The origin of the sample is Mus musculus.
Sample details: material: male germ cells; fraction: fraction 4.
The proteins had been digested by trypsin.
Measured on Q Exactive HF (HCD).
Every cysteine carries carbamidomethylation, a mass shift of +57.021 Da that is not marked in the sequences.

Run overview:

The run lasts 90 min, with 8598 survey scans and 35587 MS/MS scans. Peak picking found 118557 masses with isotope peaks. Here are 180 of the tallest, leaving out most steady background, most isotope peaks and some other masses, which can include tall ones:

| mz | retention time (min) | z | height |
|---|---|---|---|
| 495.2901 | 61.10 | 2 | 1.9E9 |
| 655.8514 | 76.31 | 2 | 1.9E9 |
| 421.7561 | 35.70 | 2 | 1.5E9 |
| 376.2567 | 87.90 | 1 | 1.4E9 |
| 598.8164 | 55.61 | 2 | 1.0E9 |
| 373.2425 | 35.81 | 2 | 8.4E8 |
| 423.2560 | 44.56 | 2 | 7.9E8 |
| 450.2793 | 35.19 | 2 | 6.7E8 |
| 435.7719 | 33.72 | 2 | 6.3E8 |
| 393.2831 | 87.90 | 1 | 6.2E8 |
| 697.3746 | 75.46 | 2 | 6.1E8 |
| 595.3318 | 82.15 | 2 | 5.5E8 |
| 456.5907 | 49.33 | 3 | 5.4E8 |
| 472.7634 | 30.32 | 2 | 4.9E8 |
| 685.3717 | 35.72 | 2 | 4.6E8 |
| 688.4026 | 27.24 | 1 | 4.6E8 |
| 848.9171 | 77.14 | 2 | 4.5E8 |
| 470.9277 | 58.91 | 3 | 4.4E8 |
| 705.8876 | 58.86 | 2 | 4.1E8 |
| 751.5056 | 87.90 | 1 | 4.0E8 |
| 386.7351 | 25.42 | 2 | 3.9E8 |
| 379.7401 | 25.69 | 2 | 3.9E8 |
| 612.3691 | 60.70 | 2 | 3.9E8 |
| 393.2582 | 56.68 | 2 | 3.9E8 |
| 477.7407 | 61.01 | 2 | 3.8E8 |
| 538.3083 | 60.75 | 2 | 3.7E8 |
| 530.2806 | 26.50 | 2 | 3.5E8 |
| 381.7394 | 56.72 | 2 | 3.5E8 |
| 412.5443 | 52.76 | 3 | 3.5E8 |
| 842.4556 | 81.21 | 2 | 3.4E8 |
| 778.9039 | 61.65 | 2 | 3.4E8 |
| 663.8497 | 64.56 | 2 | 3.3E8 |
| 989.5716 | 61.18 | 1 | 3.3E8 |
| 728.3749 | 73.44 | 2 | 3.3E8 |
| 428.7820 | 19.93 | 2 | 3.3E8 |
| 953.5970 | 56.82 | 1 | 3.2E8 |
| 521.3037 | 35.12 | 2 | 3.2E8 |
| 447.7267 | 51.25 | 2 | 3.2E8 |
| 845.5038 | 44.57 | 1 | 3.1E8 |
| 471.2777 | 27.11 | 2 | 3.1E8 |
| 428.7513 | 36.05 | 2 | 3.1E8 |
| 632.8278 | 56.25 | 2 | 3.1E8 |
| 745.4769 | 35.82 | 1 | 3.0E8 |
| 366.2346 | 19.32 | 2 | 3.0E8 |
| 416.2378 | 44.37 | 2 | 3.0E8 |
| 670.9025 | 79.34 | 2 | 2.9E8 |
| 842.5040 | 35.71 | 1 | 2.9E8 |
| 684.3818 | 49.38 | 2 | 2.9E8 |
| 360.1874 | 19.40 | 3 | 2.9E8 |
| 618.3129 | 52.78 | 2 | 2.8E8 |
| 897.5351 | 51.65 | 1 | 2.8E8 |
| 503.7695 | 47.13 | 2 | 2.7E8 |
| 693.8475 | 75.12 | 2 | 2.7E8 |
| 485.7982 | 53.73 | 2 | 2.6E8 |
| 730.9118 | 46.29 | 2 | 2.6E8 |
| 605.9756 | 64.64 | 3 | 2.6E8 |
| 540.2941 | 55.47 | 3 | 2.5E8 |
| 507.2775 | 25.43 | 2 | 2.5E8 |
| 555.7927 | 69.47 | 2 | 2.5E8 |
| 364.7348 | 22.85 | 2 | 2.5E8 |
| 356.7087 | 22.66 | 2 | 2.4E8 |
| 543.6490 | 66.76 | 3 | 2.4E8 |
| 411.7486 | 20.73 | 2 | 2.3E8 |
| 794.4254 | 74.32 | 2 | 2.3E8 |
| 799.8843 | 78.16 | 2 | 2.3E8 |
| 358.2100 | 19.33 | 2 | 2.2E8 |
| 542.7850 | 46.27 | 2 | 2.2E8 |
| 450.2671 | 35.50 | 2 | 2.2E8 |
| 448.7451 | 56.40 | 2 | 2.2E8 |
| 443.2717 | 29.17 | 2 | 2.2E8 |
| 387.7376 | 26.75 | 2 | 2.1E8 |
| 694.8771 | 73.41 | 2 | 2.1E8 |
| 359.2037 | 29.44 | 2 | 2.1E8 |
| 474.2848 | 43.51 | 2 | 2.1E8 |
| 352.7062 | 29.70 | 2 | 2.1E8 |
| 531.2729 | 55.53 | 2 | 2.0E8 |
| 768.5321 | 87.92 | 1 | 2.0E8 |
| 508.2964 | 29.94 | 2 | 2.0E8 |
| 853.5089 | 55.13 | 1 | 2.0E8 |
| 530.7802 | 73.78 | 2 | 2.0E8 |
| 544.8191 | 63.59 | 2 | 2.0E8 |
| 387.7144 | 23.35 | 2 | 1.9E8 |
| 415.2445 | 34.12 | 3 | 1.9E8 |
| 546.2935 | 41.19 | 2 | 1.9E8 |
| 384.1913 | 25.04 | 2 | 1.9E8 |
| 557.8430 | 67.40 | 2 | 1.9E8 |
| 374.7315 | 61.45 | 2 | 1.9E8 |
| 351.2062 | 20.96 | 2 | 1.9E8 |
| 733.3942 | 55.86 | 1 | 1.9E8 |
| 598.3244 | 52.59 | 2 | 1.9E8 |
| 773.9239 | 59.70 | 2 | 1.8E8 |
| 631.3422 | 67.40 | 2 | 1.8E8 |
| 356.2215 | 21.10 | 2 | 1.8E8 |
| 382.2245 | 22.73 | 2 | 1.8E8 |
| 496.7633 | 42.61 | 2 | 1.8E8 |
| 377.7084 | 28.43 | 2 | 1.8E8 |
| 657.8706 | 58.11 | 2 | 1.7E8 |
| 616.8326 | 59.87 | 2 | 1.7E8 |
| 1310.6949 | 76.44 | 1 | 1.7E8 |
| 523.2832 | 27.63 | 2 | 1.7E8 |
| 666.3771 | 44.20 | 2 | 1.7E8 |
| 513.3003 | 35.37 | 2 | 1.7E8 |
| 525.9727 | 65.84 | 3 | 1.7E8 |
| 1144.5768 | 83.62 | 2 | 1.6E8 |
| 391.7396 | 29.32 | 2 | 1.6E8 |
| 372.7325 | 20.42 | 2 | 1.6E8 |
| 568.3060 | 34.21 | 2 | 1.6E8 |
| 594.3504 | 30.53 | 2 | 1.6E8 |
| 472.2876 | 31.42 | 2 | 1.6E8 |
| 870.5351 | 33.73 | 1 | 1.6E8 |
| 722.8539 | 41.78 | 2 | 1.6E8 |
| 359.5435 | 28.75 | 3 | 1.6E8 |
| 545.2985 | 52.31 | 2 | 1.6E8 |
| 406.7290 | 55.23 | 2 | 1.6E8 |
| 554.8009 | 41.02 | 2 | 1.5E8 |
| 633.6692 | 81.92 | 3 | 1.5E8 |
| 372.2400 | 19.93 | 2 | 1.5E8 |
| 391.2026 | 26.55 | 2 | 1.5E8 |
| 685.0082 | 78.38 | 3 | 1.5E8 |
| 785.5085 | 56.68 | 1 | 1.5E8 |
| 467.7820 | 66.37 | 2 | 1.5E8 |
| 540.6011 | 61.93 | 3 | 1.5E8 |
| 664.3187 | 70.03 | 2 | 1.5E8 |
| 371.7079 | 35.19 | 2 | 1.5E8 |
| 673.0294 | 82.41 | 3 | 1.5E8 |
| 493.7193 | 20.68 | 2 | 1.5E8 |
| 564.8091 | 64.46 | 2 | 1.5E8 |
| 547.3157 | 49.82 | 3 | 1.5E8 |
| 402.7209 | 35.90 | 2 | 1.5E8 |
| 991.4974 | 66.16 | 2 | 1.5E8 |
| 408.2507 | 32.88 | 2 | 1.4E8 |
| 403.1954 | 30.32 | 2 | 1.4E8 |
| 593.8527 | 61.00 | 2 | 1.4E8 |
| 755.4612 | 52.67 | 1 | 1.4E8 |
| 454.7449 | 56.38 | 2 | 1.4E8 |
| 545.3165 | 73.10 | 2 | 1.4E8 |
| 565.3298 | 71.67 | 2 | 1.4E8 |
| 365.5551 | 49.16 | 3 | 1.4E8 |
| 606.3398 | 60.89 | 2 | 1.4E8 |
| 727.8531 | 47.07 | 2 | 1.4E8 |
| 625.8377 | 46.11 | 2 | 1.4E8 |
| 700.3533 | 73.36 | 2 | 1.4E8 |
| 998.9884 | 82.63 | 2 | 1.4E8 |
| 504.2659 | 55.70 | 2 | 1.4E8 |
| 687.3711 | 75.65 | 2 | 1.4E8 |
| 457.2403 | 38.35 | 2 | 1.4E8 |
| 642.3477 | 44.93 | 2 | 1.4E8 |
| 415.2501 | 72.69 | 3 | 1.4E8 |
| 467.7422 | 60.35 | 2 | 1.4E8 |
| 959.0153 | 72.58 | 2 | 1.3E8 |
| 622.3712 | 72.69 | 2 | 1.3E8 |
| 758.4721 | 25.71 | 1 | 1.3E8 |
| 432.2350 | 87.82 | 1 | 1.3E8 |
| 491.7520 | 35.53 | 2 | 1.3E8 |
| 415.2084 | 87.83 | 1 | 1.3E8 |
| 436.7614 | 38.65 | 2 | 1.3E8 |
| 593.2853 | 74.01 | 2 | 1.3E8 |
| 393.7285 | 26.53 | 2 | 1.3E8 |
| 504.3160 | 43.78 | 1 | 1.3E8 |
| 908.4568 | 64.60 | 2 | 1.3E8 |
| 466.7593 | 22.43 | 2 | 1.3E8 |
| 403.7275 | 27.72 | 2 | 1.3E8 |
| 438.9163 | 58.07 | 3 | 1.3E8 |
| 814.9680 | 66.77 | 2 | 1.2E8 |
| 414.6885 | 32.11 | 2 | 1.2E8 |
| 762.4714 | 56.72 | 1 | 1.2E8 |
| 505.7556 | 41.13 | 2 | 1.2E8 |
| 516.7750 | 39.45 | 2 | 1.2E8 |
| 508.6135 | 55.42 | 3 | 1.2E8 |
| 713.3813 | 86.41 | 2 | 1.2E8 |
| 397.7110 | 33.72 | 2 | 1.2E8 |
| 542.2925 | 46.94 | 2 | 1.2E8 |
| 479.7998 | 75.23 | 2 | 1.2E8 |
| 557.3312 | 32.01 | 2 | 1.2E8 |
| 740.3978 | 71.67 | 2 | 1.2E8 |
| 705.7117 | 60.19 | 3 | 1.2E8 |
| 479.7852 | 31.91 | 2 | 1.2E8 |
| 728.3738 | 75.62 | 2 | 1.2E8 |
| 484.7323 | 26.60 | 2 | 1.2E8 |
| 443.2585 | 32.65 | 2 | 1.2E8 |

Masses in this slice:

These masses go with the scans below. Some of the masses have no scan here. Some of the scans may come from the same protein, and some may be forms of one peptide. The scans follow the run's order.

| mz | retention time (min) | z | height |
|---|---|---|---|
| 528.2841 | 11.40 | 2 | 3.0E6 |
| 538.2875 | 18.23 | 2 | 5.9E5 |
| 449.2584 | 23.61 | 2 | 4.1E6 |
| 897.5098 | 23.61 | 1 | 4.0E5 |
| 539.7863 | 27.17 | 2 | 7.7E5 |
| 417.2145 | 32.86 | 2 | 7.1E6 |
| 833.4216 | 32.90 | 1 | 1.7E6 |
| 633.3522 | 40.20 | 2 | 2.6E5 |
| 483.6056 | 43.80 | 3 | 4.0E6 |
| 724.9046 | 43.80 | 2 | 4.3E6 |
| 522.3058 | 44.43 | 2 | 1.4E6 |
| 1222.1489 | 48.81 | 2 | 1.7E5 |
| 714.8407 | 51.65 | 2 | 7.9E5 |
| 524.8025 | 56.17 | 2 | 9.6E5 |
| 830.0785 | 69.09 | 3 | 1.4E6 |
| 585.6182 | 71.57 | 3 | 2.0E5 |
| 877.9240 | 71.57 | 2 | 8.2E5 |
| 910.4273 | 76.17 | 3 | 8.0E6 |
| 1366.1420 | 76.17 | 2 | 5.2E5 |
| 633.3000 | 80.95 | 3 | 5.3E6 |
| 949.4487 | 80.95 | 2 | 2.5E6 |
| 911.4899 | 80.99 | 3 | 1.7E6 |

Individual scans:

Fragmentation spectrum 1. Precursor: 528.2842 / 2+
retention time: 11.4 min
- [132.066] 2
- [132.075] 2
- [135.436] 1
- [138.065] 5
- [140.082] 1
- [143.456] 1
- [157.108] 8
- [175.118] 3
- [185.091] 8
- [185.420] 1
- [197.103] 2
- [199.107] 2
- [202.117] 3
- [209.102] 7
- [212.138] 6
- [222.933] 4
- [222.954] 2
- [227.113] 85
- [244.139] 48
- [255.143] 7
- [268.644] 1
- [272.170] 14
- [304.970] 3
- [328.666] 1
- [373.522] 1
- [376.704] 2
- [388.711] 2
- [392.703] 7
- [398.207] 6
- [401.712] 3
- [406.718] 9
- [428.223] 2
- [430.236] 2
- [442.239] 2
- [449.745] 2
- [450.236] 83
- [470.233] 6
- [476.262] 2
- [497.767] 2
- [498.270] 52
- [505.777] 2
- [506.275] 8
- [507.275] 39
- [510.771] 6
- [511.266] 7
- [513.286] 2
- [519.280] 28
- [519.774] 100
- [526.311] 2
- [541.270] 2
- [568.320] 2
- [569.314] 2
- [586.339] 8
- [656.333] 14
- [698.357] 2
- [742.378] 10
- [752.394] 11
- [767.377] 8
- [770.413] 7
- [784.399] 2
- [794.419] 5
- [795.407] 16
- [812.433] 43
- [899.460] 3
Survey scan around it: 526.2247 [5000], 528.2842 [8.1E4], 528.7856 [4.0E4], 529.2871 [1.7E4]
Candidates:
  RSTGPRQ(+0.98)PR (0.40)
  SRPETGRPR (0.20)
Different peptides fit this precursor.
Fragment assignments (first sequence):
157.108 → y1-H2O
175.118 → y1
227.113 → b2-NH3
244.139 → b2
255.143 → y2-NH3
272.170 → y2
392.703 → b7^2+
398.207 → y7-NH3^2+
406.718 → y7^2+
450.236 → y8^2+
519.280 → precursor-H2O^2+
519.774 → precursor-NH3^2+
767.377 → b7-NH3
784.399 → b7
794.419 → y7-H2O
795.407 → y7-NH3
812.433 → y7
899.460 → y8

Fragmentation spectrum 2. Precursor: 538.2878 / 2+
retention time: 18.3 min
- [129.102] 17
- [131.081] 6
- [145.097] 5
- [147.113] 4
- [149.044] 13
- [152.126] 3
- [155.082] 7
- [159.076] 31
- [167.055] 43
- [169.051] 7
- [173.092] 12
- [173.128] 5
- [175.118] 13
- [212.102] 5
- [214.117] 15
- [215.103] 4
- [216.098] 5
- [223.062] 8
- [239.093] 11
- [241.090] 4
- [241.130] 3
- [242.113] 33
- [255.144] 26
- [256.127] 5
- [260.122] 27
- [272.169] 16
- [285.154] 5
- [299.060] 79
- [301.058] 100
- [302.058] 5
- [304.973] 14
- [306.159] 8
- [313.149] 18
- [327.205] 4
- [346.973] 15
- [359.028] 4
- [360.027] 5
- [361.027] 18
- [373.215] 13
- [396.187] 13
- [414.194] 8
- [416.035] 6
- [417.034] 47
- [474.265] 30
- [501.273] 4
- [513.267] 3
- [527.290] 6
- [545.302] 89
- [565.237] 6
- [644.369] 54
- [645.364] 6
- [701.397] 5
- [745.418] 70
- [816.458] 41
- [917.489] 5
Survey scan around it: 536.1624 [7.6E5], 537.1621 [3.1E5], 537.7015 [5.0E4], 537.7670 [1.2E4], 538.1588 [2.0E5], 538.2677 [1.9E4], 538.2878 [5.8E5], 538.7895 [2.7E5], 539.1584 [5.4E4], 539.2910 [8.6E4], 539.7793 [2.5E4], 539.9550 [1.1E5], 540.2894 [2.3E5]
Candidates:
  TSALTQGLER (0.30)
Fragment assignments:
175.118 → y1
242.113 → b3-H2O
260.122 → b3
373.215 → b4
474.265 → b5
816.458 → y7

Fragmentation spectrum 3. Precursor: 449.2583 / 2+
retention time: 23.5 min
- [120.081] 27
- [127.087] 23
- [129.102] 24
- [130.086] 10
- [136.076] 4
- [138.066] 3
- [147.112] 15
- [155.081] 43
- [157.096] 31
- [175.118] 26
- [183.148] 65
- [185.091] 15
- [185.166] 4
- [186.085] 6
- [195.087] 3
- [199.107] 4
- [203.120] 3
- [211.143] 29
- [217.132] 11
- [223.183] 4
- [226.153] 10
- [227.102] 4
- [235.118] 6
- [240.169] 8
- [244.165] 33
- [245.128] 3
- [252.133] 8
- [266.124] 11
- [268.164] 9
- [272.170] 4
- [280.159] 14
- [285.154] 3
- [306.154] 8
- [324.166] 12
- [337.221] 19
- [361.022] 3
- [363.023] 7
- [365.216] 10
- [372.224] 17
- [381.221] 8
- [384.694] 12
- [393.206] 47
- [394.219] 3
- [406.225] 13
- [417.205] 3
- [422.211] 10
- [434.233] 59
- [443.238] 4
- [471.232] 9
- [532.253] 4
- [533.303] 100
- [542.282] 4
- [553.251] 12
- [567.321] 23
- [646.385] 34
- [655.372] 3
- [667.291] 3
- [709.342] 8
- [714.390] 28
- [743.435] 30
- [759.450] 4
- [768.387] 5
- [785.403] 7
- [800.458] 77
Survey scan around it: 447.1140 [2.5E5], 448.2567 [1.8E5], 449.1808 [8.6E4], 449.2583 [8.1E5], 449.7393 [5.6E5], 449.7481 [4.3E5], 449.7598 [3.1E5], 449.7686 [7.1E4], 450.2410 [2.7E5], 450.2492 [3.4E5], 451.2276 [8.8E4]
Candidates:
  PGPIVGTTR (0.99)
Fragment assignments:
127.087 → a2
129.102 → int(VG-CO)
155.081 → b2
157.096 → int(VG)
175.118 → y1
183.148 → int(PI-CO)
211.143 → int(PI)
252.133 → b3
268.164 → int(GPI)
337.221 → a4
365.216 → b4
372.224 → y7^2+
417.205 → y4-NH3
434.233 → y4
533.303 → y5
646.385 → y6
743.435 → y7
800.458 → y8

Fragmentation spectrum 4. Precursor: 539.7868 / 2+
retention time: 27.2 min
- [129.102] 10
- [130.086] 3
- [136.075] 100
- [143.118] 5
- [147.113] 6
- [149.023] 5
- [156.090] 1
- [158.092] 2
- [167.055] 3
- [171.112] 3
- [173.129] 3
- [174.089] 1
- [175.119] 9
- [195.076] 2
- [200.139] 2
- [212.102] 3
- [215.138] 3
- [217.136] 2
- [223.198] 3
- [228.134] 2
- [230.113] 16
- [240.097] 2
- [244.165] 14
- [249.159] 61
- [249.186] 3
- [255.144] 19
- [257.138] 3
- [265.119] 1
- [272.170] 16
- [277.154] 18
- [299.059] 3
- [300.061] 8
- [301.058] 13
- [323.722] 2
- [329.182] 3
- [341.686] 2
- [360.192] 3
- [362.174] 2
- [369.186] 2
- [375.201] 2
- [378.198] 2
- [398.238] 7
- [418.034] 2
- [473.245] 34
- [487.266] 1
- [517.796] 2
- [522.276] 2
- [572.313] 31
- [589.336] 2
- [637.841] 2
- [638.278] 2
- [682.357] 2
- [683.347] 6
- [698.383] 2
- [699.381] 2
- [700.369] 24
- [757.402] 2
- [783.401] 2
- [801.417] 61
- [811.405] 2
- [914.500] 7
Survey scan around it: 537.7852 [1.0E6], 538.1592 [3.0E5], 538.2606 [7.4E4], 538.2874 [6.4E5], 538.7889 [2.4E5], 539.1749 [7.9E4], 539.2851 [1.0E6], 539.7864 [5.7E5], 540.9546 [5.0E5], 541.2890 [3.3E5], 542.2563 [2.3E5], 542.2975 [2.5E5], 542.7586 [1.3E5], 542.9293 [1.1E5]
Candidates:
  YLTQVSNPR selected as M+1 (0.99)
Fragment assignments:
136.075 → Imm-Y
158.092 → y1-NH3
175.119 → y1
200.139 → int(QV-CO)
212.102 → int(NP)
215.138 → int(LT)
228.134 → int(QV)
230.113 → int(TQ)
249.159 → a2
255.144 → y2-NH3
272.170 → y2
277.154 → b2
329.182 → int(TQV)
341.686 → y6-H2O^2+
360.192 → b3-H2O
369.186 → y3-NH3
378.198 → b3
473.245 → y4
572.313 → y5
682.357 → y6-H2O
683.347 → y6-NH3
700.369 → y6
783.401 → y7-H2O
801.417 → y7
914.500 → y8

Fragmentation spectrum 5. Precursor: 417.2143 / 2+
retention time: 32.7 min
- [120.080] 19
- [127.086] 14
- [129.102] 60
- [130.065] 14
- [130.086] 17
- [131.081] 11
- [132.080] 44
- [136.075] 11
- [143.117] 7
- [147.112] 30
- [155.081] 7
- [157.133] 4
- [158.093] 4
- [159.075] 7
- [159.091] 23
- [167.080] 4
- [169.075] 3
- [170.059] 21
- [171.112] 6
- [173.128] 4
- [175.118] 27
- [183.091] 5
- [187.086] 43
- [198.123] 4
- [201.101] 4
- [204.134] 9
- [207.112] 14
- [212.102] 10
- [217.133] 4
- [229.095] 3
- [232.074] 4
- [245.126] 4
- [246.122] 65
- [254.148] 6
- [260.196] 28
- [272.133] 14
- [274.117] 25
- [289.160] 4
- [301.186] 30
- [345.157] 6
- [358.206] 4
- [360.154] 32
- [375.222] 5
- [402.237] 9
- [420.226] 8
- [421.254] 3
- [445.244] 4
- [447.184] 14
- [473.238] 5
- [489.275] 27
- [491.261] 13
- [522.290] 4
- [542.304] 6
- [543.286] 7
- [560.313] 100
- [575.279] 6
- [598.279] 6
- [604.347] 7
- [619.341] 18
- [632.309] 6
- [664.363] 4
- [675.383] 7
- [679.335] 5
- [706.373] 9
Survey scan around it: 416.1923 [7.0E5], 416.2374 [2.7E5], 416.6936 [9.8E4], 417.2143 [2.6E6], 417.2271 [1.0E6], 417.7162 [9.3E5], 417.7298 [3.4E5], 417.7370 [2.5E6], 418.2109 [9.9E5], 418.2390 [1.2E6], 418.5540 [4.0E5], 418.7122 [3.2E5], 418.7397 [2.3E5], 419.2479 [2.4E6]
Candidates:
  SWASINR (0.90)
Fragment assignments:
158.093 → y1-NH3
159.091 → Imm-W
175.118 → y1
246.122 → a2
272.133 → y2-NH3
274.117 → b2
289.160 → y2
345.157 → b3
489.275 → y4
542.304 → y5-H2O
543.286 → y5-NH3
560.313 → y5
Apparently also in the isolation window: ASALACLK, 2+, precursor 417.23. Ions: y1 147.112, b2 159.075, y2 260.196, y3 420.226, y4 491.261, y5 604.347, y6 675.383

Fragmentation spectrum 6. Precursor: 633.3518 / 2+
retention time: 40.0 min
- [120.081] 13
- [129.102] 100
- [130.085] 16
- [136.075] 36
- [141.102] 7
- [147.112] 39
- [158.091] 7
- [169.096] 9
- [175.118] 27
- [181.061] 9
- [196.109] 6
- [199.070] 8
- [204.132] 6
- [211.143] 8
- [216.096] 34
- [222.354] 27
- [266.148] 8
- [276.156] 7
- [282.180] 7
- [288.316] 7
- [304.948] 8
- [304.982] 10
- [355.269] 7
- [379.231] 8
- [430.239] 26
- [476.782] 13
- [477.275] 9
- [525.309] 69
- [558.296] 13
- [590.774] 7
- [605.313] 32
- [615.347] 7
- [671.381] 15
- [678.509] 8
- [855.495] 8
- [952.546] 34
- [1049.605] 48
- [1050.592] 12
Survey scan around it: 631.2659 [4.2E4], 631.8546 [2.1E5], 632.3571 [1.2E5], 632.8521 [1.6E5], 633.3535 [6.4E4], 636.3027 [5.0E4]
Candidates:
  SQPPALLQPGTR selected as M+1 (0.99)
Fragment assignments:
141.102 → int(PA-CO)
158.091 → y1-NH3
169.096 → int(PA)
175.118 → y1
199.070 → b2-NH3
216.096 → b2
266.148 → int(PPA)
282.180 → int(PAL)
379.231 → int(PPAL)
430.239 → y4
476.782 → y9^2+
525.309 → y10^2+
558.296 → y5
671.381 → y6
855.495 → y8
952.546 → y9
1049.605 → y10

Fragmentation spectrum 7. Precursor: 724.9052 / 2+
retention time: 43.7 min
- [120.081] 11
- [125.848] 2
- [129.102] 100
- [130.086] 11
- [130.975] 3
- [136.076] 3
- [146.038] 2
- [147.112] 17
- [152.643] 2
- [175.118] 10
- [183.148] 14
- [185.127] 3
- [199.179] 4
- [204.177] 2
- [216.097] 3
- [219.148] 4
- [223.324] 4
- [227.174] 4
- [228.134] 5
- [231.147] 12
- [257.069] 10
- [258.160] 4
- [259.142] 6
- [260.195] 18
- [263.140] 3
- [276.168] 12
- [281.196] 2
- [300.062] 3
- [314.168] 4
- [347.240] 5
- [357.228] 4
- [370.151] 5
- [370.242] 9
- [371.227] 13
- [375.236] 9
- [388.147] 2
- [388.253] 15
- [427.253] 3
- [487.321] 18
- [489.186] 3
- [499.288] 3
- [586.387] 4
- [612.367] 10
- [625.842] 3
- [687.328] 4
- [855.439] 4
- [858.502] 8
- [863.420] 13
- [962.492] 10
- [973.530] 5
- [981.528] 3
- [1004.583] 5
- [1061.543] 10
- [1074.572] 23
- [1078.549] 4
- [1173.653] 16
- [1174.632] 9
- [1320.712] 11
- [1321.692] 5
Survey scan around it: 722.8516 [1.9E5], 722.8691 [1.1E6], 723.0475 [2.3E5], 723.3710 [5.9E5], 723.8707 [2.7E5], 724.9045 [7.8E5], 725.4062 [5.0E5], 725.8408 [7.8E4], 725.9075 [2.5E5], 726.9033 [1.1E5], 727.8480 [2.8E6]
Candidates:
  KFVTDSNAVVQLK (0.99)
Fragment assignments:
120.081 → Imm-F
129.102 → y1-H2O
130.086 → y1-NH3
147.112 → y1
228.134 → int(VQ)
258.160 → b2-H2O
259.142 → b2-NH3
260.195 → y2
276.168 → b2
347.240 → a3
357.228 → b3-H2O
370.242 → y3-H2O
371.227 → y3-NH3
375.236 → b3
388.147 → int(DSNA)
388.253 → y3
487.321 → y4
586.387 → y5
858.502 → y8
863.420 → b8
962.492 → b9
973.530 → y9
1061.543 → b10
1074.572 → y10
1173.653 → y11
1320.712 → y12

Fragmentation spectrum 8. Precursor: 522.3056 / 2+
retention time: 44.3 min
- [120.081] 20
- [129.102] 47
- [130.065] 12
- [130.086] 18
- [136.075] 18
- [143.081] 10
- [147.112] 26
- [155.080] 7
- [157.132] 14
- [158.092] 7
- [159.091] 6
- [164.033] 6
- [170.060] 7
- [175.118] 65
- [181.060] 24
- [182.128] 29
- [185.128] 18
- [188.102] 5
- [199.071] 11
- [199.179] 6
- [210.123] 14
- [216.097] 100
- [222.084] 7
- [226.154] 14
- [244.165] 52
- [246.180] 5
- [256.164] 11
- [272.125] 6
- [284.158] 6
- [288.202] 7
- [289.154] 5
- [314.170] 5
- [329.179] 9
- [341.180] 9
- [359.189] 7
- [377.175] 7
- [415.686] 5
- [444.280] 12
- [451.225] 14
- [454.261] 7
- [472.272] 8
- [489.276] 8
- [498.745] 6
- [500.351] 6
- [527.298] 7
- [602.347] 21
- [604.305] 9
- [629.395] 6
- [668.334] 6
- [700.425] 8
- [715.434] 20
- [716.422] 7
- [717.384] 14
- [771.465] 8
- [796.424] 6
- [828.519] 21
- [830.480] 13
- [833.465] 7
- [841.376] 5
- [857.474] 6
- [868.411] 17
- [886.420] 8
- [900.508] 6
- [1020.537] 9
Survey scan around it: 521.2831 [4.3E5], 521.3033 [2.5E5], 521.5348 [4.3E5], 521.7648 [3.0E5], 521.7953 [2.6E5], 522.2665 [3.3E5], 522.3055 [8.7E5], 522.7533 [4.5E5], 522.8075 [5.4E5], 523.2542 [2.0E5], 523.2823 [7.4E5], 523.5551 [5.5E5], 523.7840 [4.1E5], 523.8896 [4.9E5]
Candidates:
  SQILSGTLPK (0.60)
  SQLLSGTLPK (0.35)
Mass alone cannot separate the I and L versions.
Fragment assignments (first sequence):
129.102 → y1-H2O
130.086 → y1-NH3
147.112 → y1
188.102 → a2
199.071 → b2-NH3
216.097 → b2
226.154 → y2-H2O
244.165 → y2
329.179 → b3
359.189 → int(LSGT)
602.347 → y6
715.434 → y7
828.519 → y8

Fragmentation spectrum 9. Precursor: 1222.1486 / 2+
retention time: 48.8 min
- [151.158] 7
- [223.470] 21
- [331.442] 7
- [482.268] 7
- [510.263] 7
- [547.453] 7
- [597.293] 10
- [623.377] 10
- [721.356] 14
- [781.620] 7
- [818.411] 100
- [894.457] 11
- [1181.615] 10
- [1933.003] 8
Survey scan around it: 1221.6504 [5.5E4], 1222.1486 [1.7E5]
Candidates:
  SVVSHSLTTLGVEVSKPPPQHDK selected as M+1 (0.60)
Fragment assignments:
482.268 → a5
510.263 → b5
597.293 → b6
721.356 → y6
818.411 → y7
894.457 → b9-H2O
1933.003 → y18

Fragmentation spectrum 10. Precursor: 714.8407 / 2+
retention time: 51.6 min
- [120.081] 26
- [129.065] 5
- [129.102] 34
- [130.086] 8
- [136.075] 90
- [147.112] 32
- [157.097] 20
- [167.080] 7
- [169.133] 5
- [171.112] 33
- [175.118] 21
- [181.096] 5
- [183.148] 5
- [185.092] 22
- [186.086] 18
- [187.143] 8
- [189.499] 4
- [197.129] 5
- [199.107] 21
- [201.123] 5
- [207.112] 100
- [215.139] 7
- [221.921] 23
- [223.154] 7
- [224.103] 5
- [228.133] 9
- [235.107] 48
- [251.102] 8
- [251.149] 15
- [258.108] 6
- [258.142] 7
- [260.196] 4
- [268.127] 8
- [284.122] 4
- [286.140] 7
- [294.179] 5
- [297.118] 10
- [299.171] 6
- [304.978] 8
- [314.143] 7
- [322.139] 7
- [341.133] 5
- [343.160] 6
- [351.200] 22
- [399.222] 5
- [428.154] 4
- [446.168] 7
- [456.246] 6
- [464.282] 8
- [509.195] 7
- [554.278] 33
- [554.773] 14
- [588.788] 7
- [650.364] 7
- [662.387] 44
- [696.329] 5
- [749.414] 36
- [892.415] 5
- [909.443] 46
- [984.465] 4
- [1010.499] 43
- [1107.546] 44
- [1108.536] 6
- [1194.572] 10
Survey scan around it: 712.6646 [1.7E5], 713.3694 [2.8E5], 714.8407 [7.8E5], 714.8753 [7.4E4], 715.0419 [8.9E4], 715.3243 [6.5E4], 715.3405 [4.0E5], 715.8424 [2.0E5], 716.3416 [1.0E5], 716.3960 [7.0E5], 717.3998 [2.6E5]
Candidates:
  AYSPTCSPTLGFK (0.99)
Fragment assignments:
120.081 → Imm-F
129.102 → y1-H2O
130.086 → y1-NH3
136.075 → Imm-Y
147.112 → y1
157.097 → int(SP-CO)
167.080 → int(SP-H2O)
171.112 → int(LG)
181.096 → int(PT-H2O)
185.092 → int(SP)
187.143 → int(TL-CO)
197.129 → int(TL-H2O)
199.107 → int(PT)
207.112 → a2
215.139 → int(TL)
235.107 → b2
251.102 → int(YS)
268.127 → int(SPT-H2O)
286.140 → int(SPT)
294.179 → y2
322.139 → b3
351.200 → y3
399.222 → int(SPTL)
446.168 → int(SPTC)
464.282 → y4
554.278 → y10^2+
588.788 → y11-H2O^2+
662.387 → y6
749.414 → y7
892.415 → y8-NH3
909.443 → y8
1010.499 → y9
1107.546 → y10
1194.572 → y11

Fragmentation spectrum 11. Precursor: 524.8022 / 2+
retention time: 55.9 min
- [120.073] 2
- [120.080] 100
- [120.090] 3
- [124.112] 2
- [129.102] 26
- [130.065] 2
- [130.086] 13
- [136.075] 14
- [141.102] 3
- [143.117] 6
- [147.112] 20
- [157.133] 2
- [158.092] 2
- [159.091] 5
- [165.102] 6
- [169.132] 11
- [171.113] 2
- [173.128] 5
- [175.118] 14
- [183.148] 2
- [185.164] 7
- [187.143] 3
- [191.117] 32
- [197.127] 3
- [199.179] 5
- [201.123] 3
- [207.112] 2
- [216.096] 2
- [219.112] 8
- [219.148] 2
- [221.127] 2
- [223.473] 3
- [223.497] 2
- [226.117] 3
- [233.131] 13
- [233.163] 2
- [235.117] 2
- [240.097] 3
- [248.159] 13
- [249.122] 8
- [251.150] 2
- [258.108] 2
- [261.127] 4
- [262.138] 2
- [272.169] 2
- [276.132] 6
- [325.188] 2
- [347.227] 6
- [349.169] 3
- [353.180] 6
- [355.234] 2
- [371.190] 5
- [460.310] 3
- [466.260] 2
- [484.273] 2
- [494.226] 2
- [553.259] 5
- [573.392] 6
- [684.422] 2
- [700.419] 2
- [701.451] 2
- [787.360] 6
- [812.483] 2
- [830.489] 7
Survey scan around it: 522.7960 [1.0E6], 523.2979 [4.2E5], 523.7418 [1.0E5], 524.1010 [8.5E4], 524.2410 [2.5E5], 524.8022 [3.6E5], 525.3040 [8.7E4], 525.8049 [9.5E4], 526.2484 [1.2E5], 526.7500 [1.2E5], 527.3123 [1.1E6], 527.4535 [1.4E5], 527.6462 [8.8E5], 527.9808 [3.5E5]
Candidates:
  AFEQLLVTK (0.99)
Fragment assignments:
120.080 → Imm-F
129.102 → y1-H2O
130.086 → y1-NH3
147.112 → y1
173.128 → int(VT-CO)
191.117 → a2
201.123 → int(VT)
219.112 → b2
240.097 → int(EQ-H2O)
248.159 → y2
258.108 → int(EQ)
347.227 → y3
353.180 → int(EQL-H2O)
355.234 → int(QLL)
371.190 → int(EQL)
460.310 → y4
484.273 → int(EQLL)
573.392 → y5
684.422 → y6-NH3
701.451 → y6
812.483 → y7-H2O
830.489 → y7

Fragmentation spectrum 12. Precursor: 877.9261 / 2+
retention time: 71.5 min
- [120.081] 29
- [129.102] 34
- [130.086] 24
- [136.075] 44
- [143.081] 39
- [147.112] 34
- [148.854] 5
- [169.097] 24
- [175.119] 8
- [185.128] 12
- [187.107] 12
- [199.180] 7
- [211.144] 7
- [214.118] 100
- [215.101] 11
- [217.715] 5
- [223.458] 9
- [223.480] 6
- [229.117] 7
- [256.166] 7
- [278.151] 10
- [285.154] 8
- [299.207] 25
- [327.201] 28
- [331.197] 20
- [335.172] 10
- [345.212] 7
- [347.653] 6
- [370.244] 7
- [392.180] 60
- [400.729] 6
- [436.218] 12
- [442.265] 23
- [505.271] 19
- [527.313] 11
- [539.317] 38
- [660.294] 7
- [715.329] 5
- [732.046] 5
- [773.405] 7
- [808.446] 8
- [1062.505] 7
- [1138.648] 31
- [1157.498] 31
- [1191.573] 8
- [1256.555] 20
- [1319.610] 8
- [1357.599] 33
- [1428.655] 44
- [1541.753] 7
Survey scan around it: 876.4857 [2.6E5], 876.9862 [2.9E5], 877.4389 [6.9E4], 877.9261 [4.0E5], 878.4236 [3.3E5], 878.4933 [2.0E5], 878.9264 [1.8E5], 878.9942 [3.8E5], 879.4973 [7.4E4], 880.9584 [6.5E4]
Candidates:
  AAALATVNAWAEQTGMK + a sodium ion in place of a proton (+21.982 Da) (site open) (0.90)
Fragment assignments:
129.102 → y1-H2O
130.086 → y1-NH3
143.081 → b2
147.112 → y1
185.128 → int(AL)
214.118 → b3
256.166 → int(AAL)
278.151 → y2
285.154 → int(VNA)
299.207 → a4
327.201 → b4
335.172 → y3
436.218 → y4
1157.498 → y10
1191.573 → b12
1256.555 → y11
1319.610 → b13
1357.599 → y12
1428.655 → y13
1541.753 → y14

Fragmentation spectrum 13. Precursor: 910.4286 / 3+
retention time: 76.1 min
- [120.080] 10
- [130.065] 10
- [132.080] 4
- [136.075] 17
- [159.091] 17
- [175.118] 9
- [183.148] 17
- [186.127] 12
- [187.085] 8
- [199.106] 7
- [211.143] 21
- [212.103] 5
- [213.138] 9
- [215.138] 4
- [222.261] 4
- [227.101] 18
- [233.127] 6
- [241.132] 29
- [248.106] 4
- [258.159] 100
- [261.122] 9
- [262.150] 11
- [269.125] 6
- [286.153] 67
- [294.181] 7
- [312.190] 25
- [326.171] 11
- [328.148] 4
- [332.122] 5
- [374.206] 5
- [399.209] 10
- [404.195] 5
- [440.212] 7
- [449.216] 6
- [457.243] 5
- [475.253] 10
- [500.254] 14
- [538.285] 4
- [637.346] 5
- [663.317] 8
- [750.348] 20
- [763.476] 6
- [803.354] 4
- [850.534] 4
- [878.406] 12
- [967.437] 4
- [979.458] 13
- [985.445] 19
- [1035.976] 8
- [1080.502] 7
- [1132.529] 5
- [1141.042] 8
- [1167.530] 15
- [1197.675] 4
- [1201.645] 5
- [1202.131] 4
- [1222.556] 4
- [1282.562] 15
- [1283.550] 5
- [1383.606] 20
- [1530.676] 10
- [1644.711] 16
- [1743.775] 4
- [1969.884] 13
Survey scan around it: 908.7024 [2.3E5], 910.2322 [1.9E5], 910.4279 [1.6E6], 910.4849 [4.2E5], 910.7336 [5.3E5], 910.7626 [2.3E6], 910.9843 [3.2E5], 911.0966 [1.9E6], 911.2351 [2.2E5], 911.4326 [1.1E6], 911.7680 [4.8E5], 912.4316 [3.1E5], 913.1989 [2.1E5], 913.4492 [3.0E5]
Candidates:
  WVYPLTPEVNFTDSTTQSYTHSR (0.99)
Fragment assignments:
120.080 → Imm-F
136.075 → Imm-Y
159.091 → Imm-W
175.118 → y1
183.148 → int(PL-CO)
199.106 → int(TP)
211.143 → int(PL)
215.138 → int(LT)
227.101 → int(PE)
233.127 → int(YP-CO)
258.159 → a2
261.122 → int(YP)
262.150 → y2
286.153 → b2
294.181 → int(PLT-H2O)
312.190 → int(PLT)
326.171 → int(PEV)
328.148 → int(TPE)
374.206 → int(YPL)
399.209 → y3
440.212 → int(PEVN)
449.216 → b3
475.253 → int(YPLT)
500.254 → y4
538.285 → int(PLTPE)
663.317 → y5
750.348 → y6
878.406 → y7
979.458 → y8
985.445 → y17^2+
1035.976 → y18^2+
1080.502 → y9
1132.529 → y20-NH3^2+
1141.042 → y20^2+
1167.530 → y10
1222.556 → y21^2+
1282.562 → y11
1383.606 → y12
1530.676 → y13
1644.711 → y14
1743.775 → y15
1969.884 → y17

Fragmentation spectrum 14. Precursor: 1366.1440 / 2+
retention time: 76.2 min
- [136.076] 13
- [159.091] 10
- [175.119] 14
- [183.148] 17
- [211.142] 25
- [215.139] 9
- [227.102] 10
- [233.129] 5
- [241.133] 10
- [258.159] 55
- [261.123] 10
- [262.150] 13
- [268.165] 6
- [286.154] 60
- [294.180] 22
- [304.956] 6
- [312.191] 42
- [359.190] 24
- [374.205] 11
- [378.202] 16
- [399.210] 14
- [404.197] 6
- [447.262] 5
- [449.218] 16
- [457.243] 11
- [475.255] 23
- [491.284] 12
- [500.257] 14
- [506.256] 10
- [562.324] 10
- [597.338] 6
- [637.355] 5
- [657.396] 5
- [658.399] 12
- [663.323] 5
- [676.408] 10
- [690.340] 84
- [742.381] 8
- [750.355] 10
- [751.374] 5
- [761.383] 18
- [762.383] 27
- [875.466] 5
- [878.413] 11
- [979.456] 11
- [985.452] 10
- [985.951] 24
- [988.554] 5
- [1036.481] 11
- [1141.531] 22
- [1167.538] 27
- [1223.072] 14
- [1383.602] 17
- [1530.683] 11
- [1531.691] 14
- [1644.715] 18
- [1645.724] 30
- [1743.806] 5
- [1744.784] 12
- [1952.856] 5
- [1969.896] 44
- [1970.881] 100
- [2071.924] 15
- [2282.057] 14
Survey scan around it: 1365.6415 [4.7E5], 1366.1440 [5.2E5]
Candidates:
  WVYPLTPEVN(+0.98)FTDSTTQSYTHSR selected as M+1 (0.90)
Fragment assignments:
136.076 → Imm-Y
159.091 → Imm-W
175.119 → y1
183.148 → int(PL-CO)
211.142 → int(PL)
215.139 → int(LT)
227.102 → int(PE)
233.129 → int(YP-CO)
258.159 → a2
261.123 → int(YP)
262.150 → y2
286.154 → b2
294.180 → int(PLT-H2O)
312.191 → int(PLT)
374.205 → int(YPL)
399.210 → y3
449.218 → b3
475.255 → int(YPLT)
500.257 → y4
637.355 → int(PLTPEV)
663.323 → y5
742.381 → b6-H2O
750.355 → y6
878.413 → y7
979.456 → y8
985.951 → y17^2+
1036.481 → y18^2+
1141.531 → y20^2+
1167.538 → y10
1223.072 → y21^2+
1383.602 → y12
1530.683 → y13
1531.691 → y13 isotope
1645.724 → y14
1744.784 → y15
1952.856 → y17-H2O
1970.881 → y17
2071.924 → y18
2282.057 → y20

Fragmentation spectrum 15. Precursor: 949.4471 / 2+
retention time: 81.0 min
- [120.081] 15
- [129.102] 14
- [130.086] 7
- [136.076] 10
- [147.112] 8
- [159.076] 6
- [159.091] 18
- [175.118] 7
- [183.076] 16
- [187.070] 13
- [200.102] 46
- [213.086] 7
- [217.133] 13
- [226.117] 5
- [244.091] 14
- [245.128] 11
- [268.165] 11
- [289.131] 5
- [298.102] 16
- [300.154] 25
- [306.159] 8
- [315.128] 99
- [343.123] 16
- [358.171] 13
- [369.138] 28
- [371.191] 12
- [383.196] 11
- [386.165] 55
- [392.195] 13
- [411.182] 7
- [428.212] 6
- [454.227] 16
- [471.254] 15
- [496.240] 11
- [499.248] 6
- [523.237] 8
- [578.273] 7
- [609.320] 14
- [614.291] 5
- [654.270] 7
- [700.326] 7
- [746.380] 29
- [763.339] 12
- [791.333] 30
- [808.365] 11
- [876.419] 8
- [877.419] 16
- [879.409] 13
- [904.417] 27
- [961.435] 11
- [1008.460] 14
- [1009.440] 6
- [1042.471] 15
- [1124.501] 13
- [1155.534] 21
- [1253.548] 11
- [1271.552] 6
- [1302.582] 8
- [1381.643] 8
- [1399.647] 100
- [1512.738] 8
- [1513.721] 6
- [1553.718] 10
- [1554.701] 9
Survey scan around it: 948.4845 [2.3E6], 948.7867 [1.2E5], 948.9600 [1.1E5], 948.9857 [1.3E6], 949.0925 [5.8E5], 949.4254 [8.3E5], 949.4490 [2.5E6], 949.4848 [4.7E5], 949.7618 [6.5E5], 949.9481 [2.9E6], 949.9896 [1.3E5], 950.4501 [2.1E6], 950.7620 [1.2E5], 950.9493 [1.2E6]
Candidates:
  AQDALPFFMMHLGYEK (0.99)
Fragment assignments:
120.081 → Imm-F
129.102 → y1-H2O
130.086 → y1-NH3
136.076 → Imm-Y
147.112 → y1
159.076 → int(DA-CO)
183.076 → b2-NH3
187.070 → int(DA)
200.102 → b2
217.133 → int(PF-CO)
244.091 → int(QD)
245.128 → int(PF)
298.102 → b3-NH3
300.154 → int(DAL)
315.128 → b3
358.171 → a4
369.138 → b4-NH3
386.165 → b4
392.195 → int(PFF)
428.212 → int(QDAL)
471.254 → a5
496.240 → y4
499.248 → b5
523.237 → int(PFFM)
609.320 → y5
700.326 → y11^2+
746.380 → y6
791.333 → int(PFFMMH)
877.419 → y7
1008.460 → y8
1155.534 → y9
1381.643 → y11-H2O
1399.647 → y11
1512.738 → y12

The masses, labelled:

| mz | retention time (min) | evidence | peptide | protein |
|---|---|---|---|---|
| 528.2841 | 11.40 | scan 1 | RSTGPRQ(+0.98)PR (only a guess) | Ahdc1, if the peptide is right |
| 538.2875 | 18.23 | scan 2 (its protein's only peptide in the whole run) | TSALTQGLER (only a guess) | Lamtor4, if the peptide is right (rests on one peptide) |
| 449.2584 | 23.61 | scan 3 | PGPIVGTTR | Tmpo |
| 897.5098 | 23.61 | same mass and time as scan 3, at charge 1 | PGPIVGTTR | Tmpo |
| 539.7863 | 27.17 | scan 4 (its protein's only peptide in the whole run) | YLTQVSNPR selected as M+1 | Eola1 (rests on one peptide) |
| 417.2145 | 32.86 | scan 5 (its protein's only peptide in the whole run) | SWASINR | Pum3 (rests on one peptide) |
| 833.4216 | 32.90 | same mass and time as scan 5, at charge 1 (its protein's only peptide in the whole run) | SWASINR | Pum3 (rests on one peptide) |
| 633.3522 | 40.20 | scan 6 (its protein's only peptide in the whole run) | SQPPALLQPGTR selected as M+1 | Snapc4 (rests on one peptide) |
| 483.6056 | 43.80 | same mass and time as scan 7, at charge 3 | KFVTDSNAVVQLK | Ckap5 |
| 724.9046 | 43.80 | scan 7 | KFVTDSNAVVQLK | Ckap5 |
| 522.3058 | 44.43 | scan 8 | SQILSGTLPK (I or L uncertain) | Dock5 (or a close relative) |
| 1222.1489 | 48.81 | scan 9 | SVVSHSLTTLGVEVSKPPPQHDK selected as M+1 (uncertain) | Tmpo, if the peptide is right |
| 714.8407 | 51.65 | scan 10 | AYSPTCSPTLGFK | Ahdc1 |
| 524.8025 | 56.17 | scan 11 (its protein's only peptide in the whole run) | AFEQLLVTK | Snapc4 (rests on one peptide) |
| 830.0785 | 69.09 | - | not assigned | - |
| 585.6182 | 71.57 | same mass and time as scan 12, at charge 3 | AAALATVNAWAEQTGMK, carrying a sodium ion in place of a proton (+21.982 Da) at an undetermined site | Ckap5 |
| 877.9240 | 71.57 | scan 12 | AAALATVNAWAEQTGMK, carrying a sodium ion in place of a proton (+21.982 Da) at an undetermined site | Ckap5 |
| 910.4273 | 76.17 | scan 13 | WVYPLTPEVNFTDSTTQSYTHSR | Eif2b5 |
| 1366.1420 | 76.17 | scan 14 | WVYPLTPEVN(+0.98)FTDSTTQSYTHSR selected as M+1 | Eif2b5 |
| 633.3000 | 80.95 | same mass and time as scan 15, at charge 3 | AQDALPFFMMHLGYEK | Ckap5 |
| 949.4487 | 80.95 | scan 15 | AQDALPFFMMHLGYEK | Ckap5 |
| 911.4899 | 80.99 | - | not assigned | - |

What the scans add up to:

- Scans 6 and 11: 2 peptides of snRNA-activating protein complex subunit 4 (Snapc4, Q8BP86). These scans cover residues 175-183 and 788-799 of its 1333 residues.
- Scans 7, 12 and 15: 3 peptides of Cytoskeleton-associated protein 5 (Ckap5, A2AGT5). These scans cover residues 55-67, 959-975 and 1038-1053 of its 2032 residues.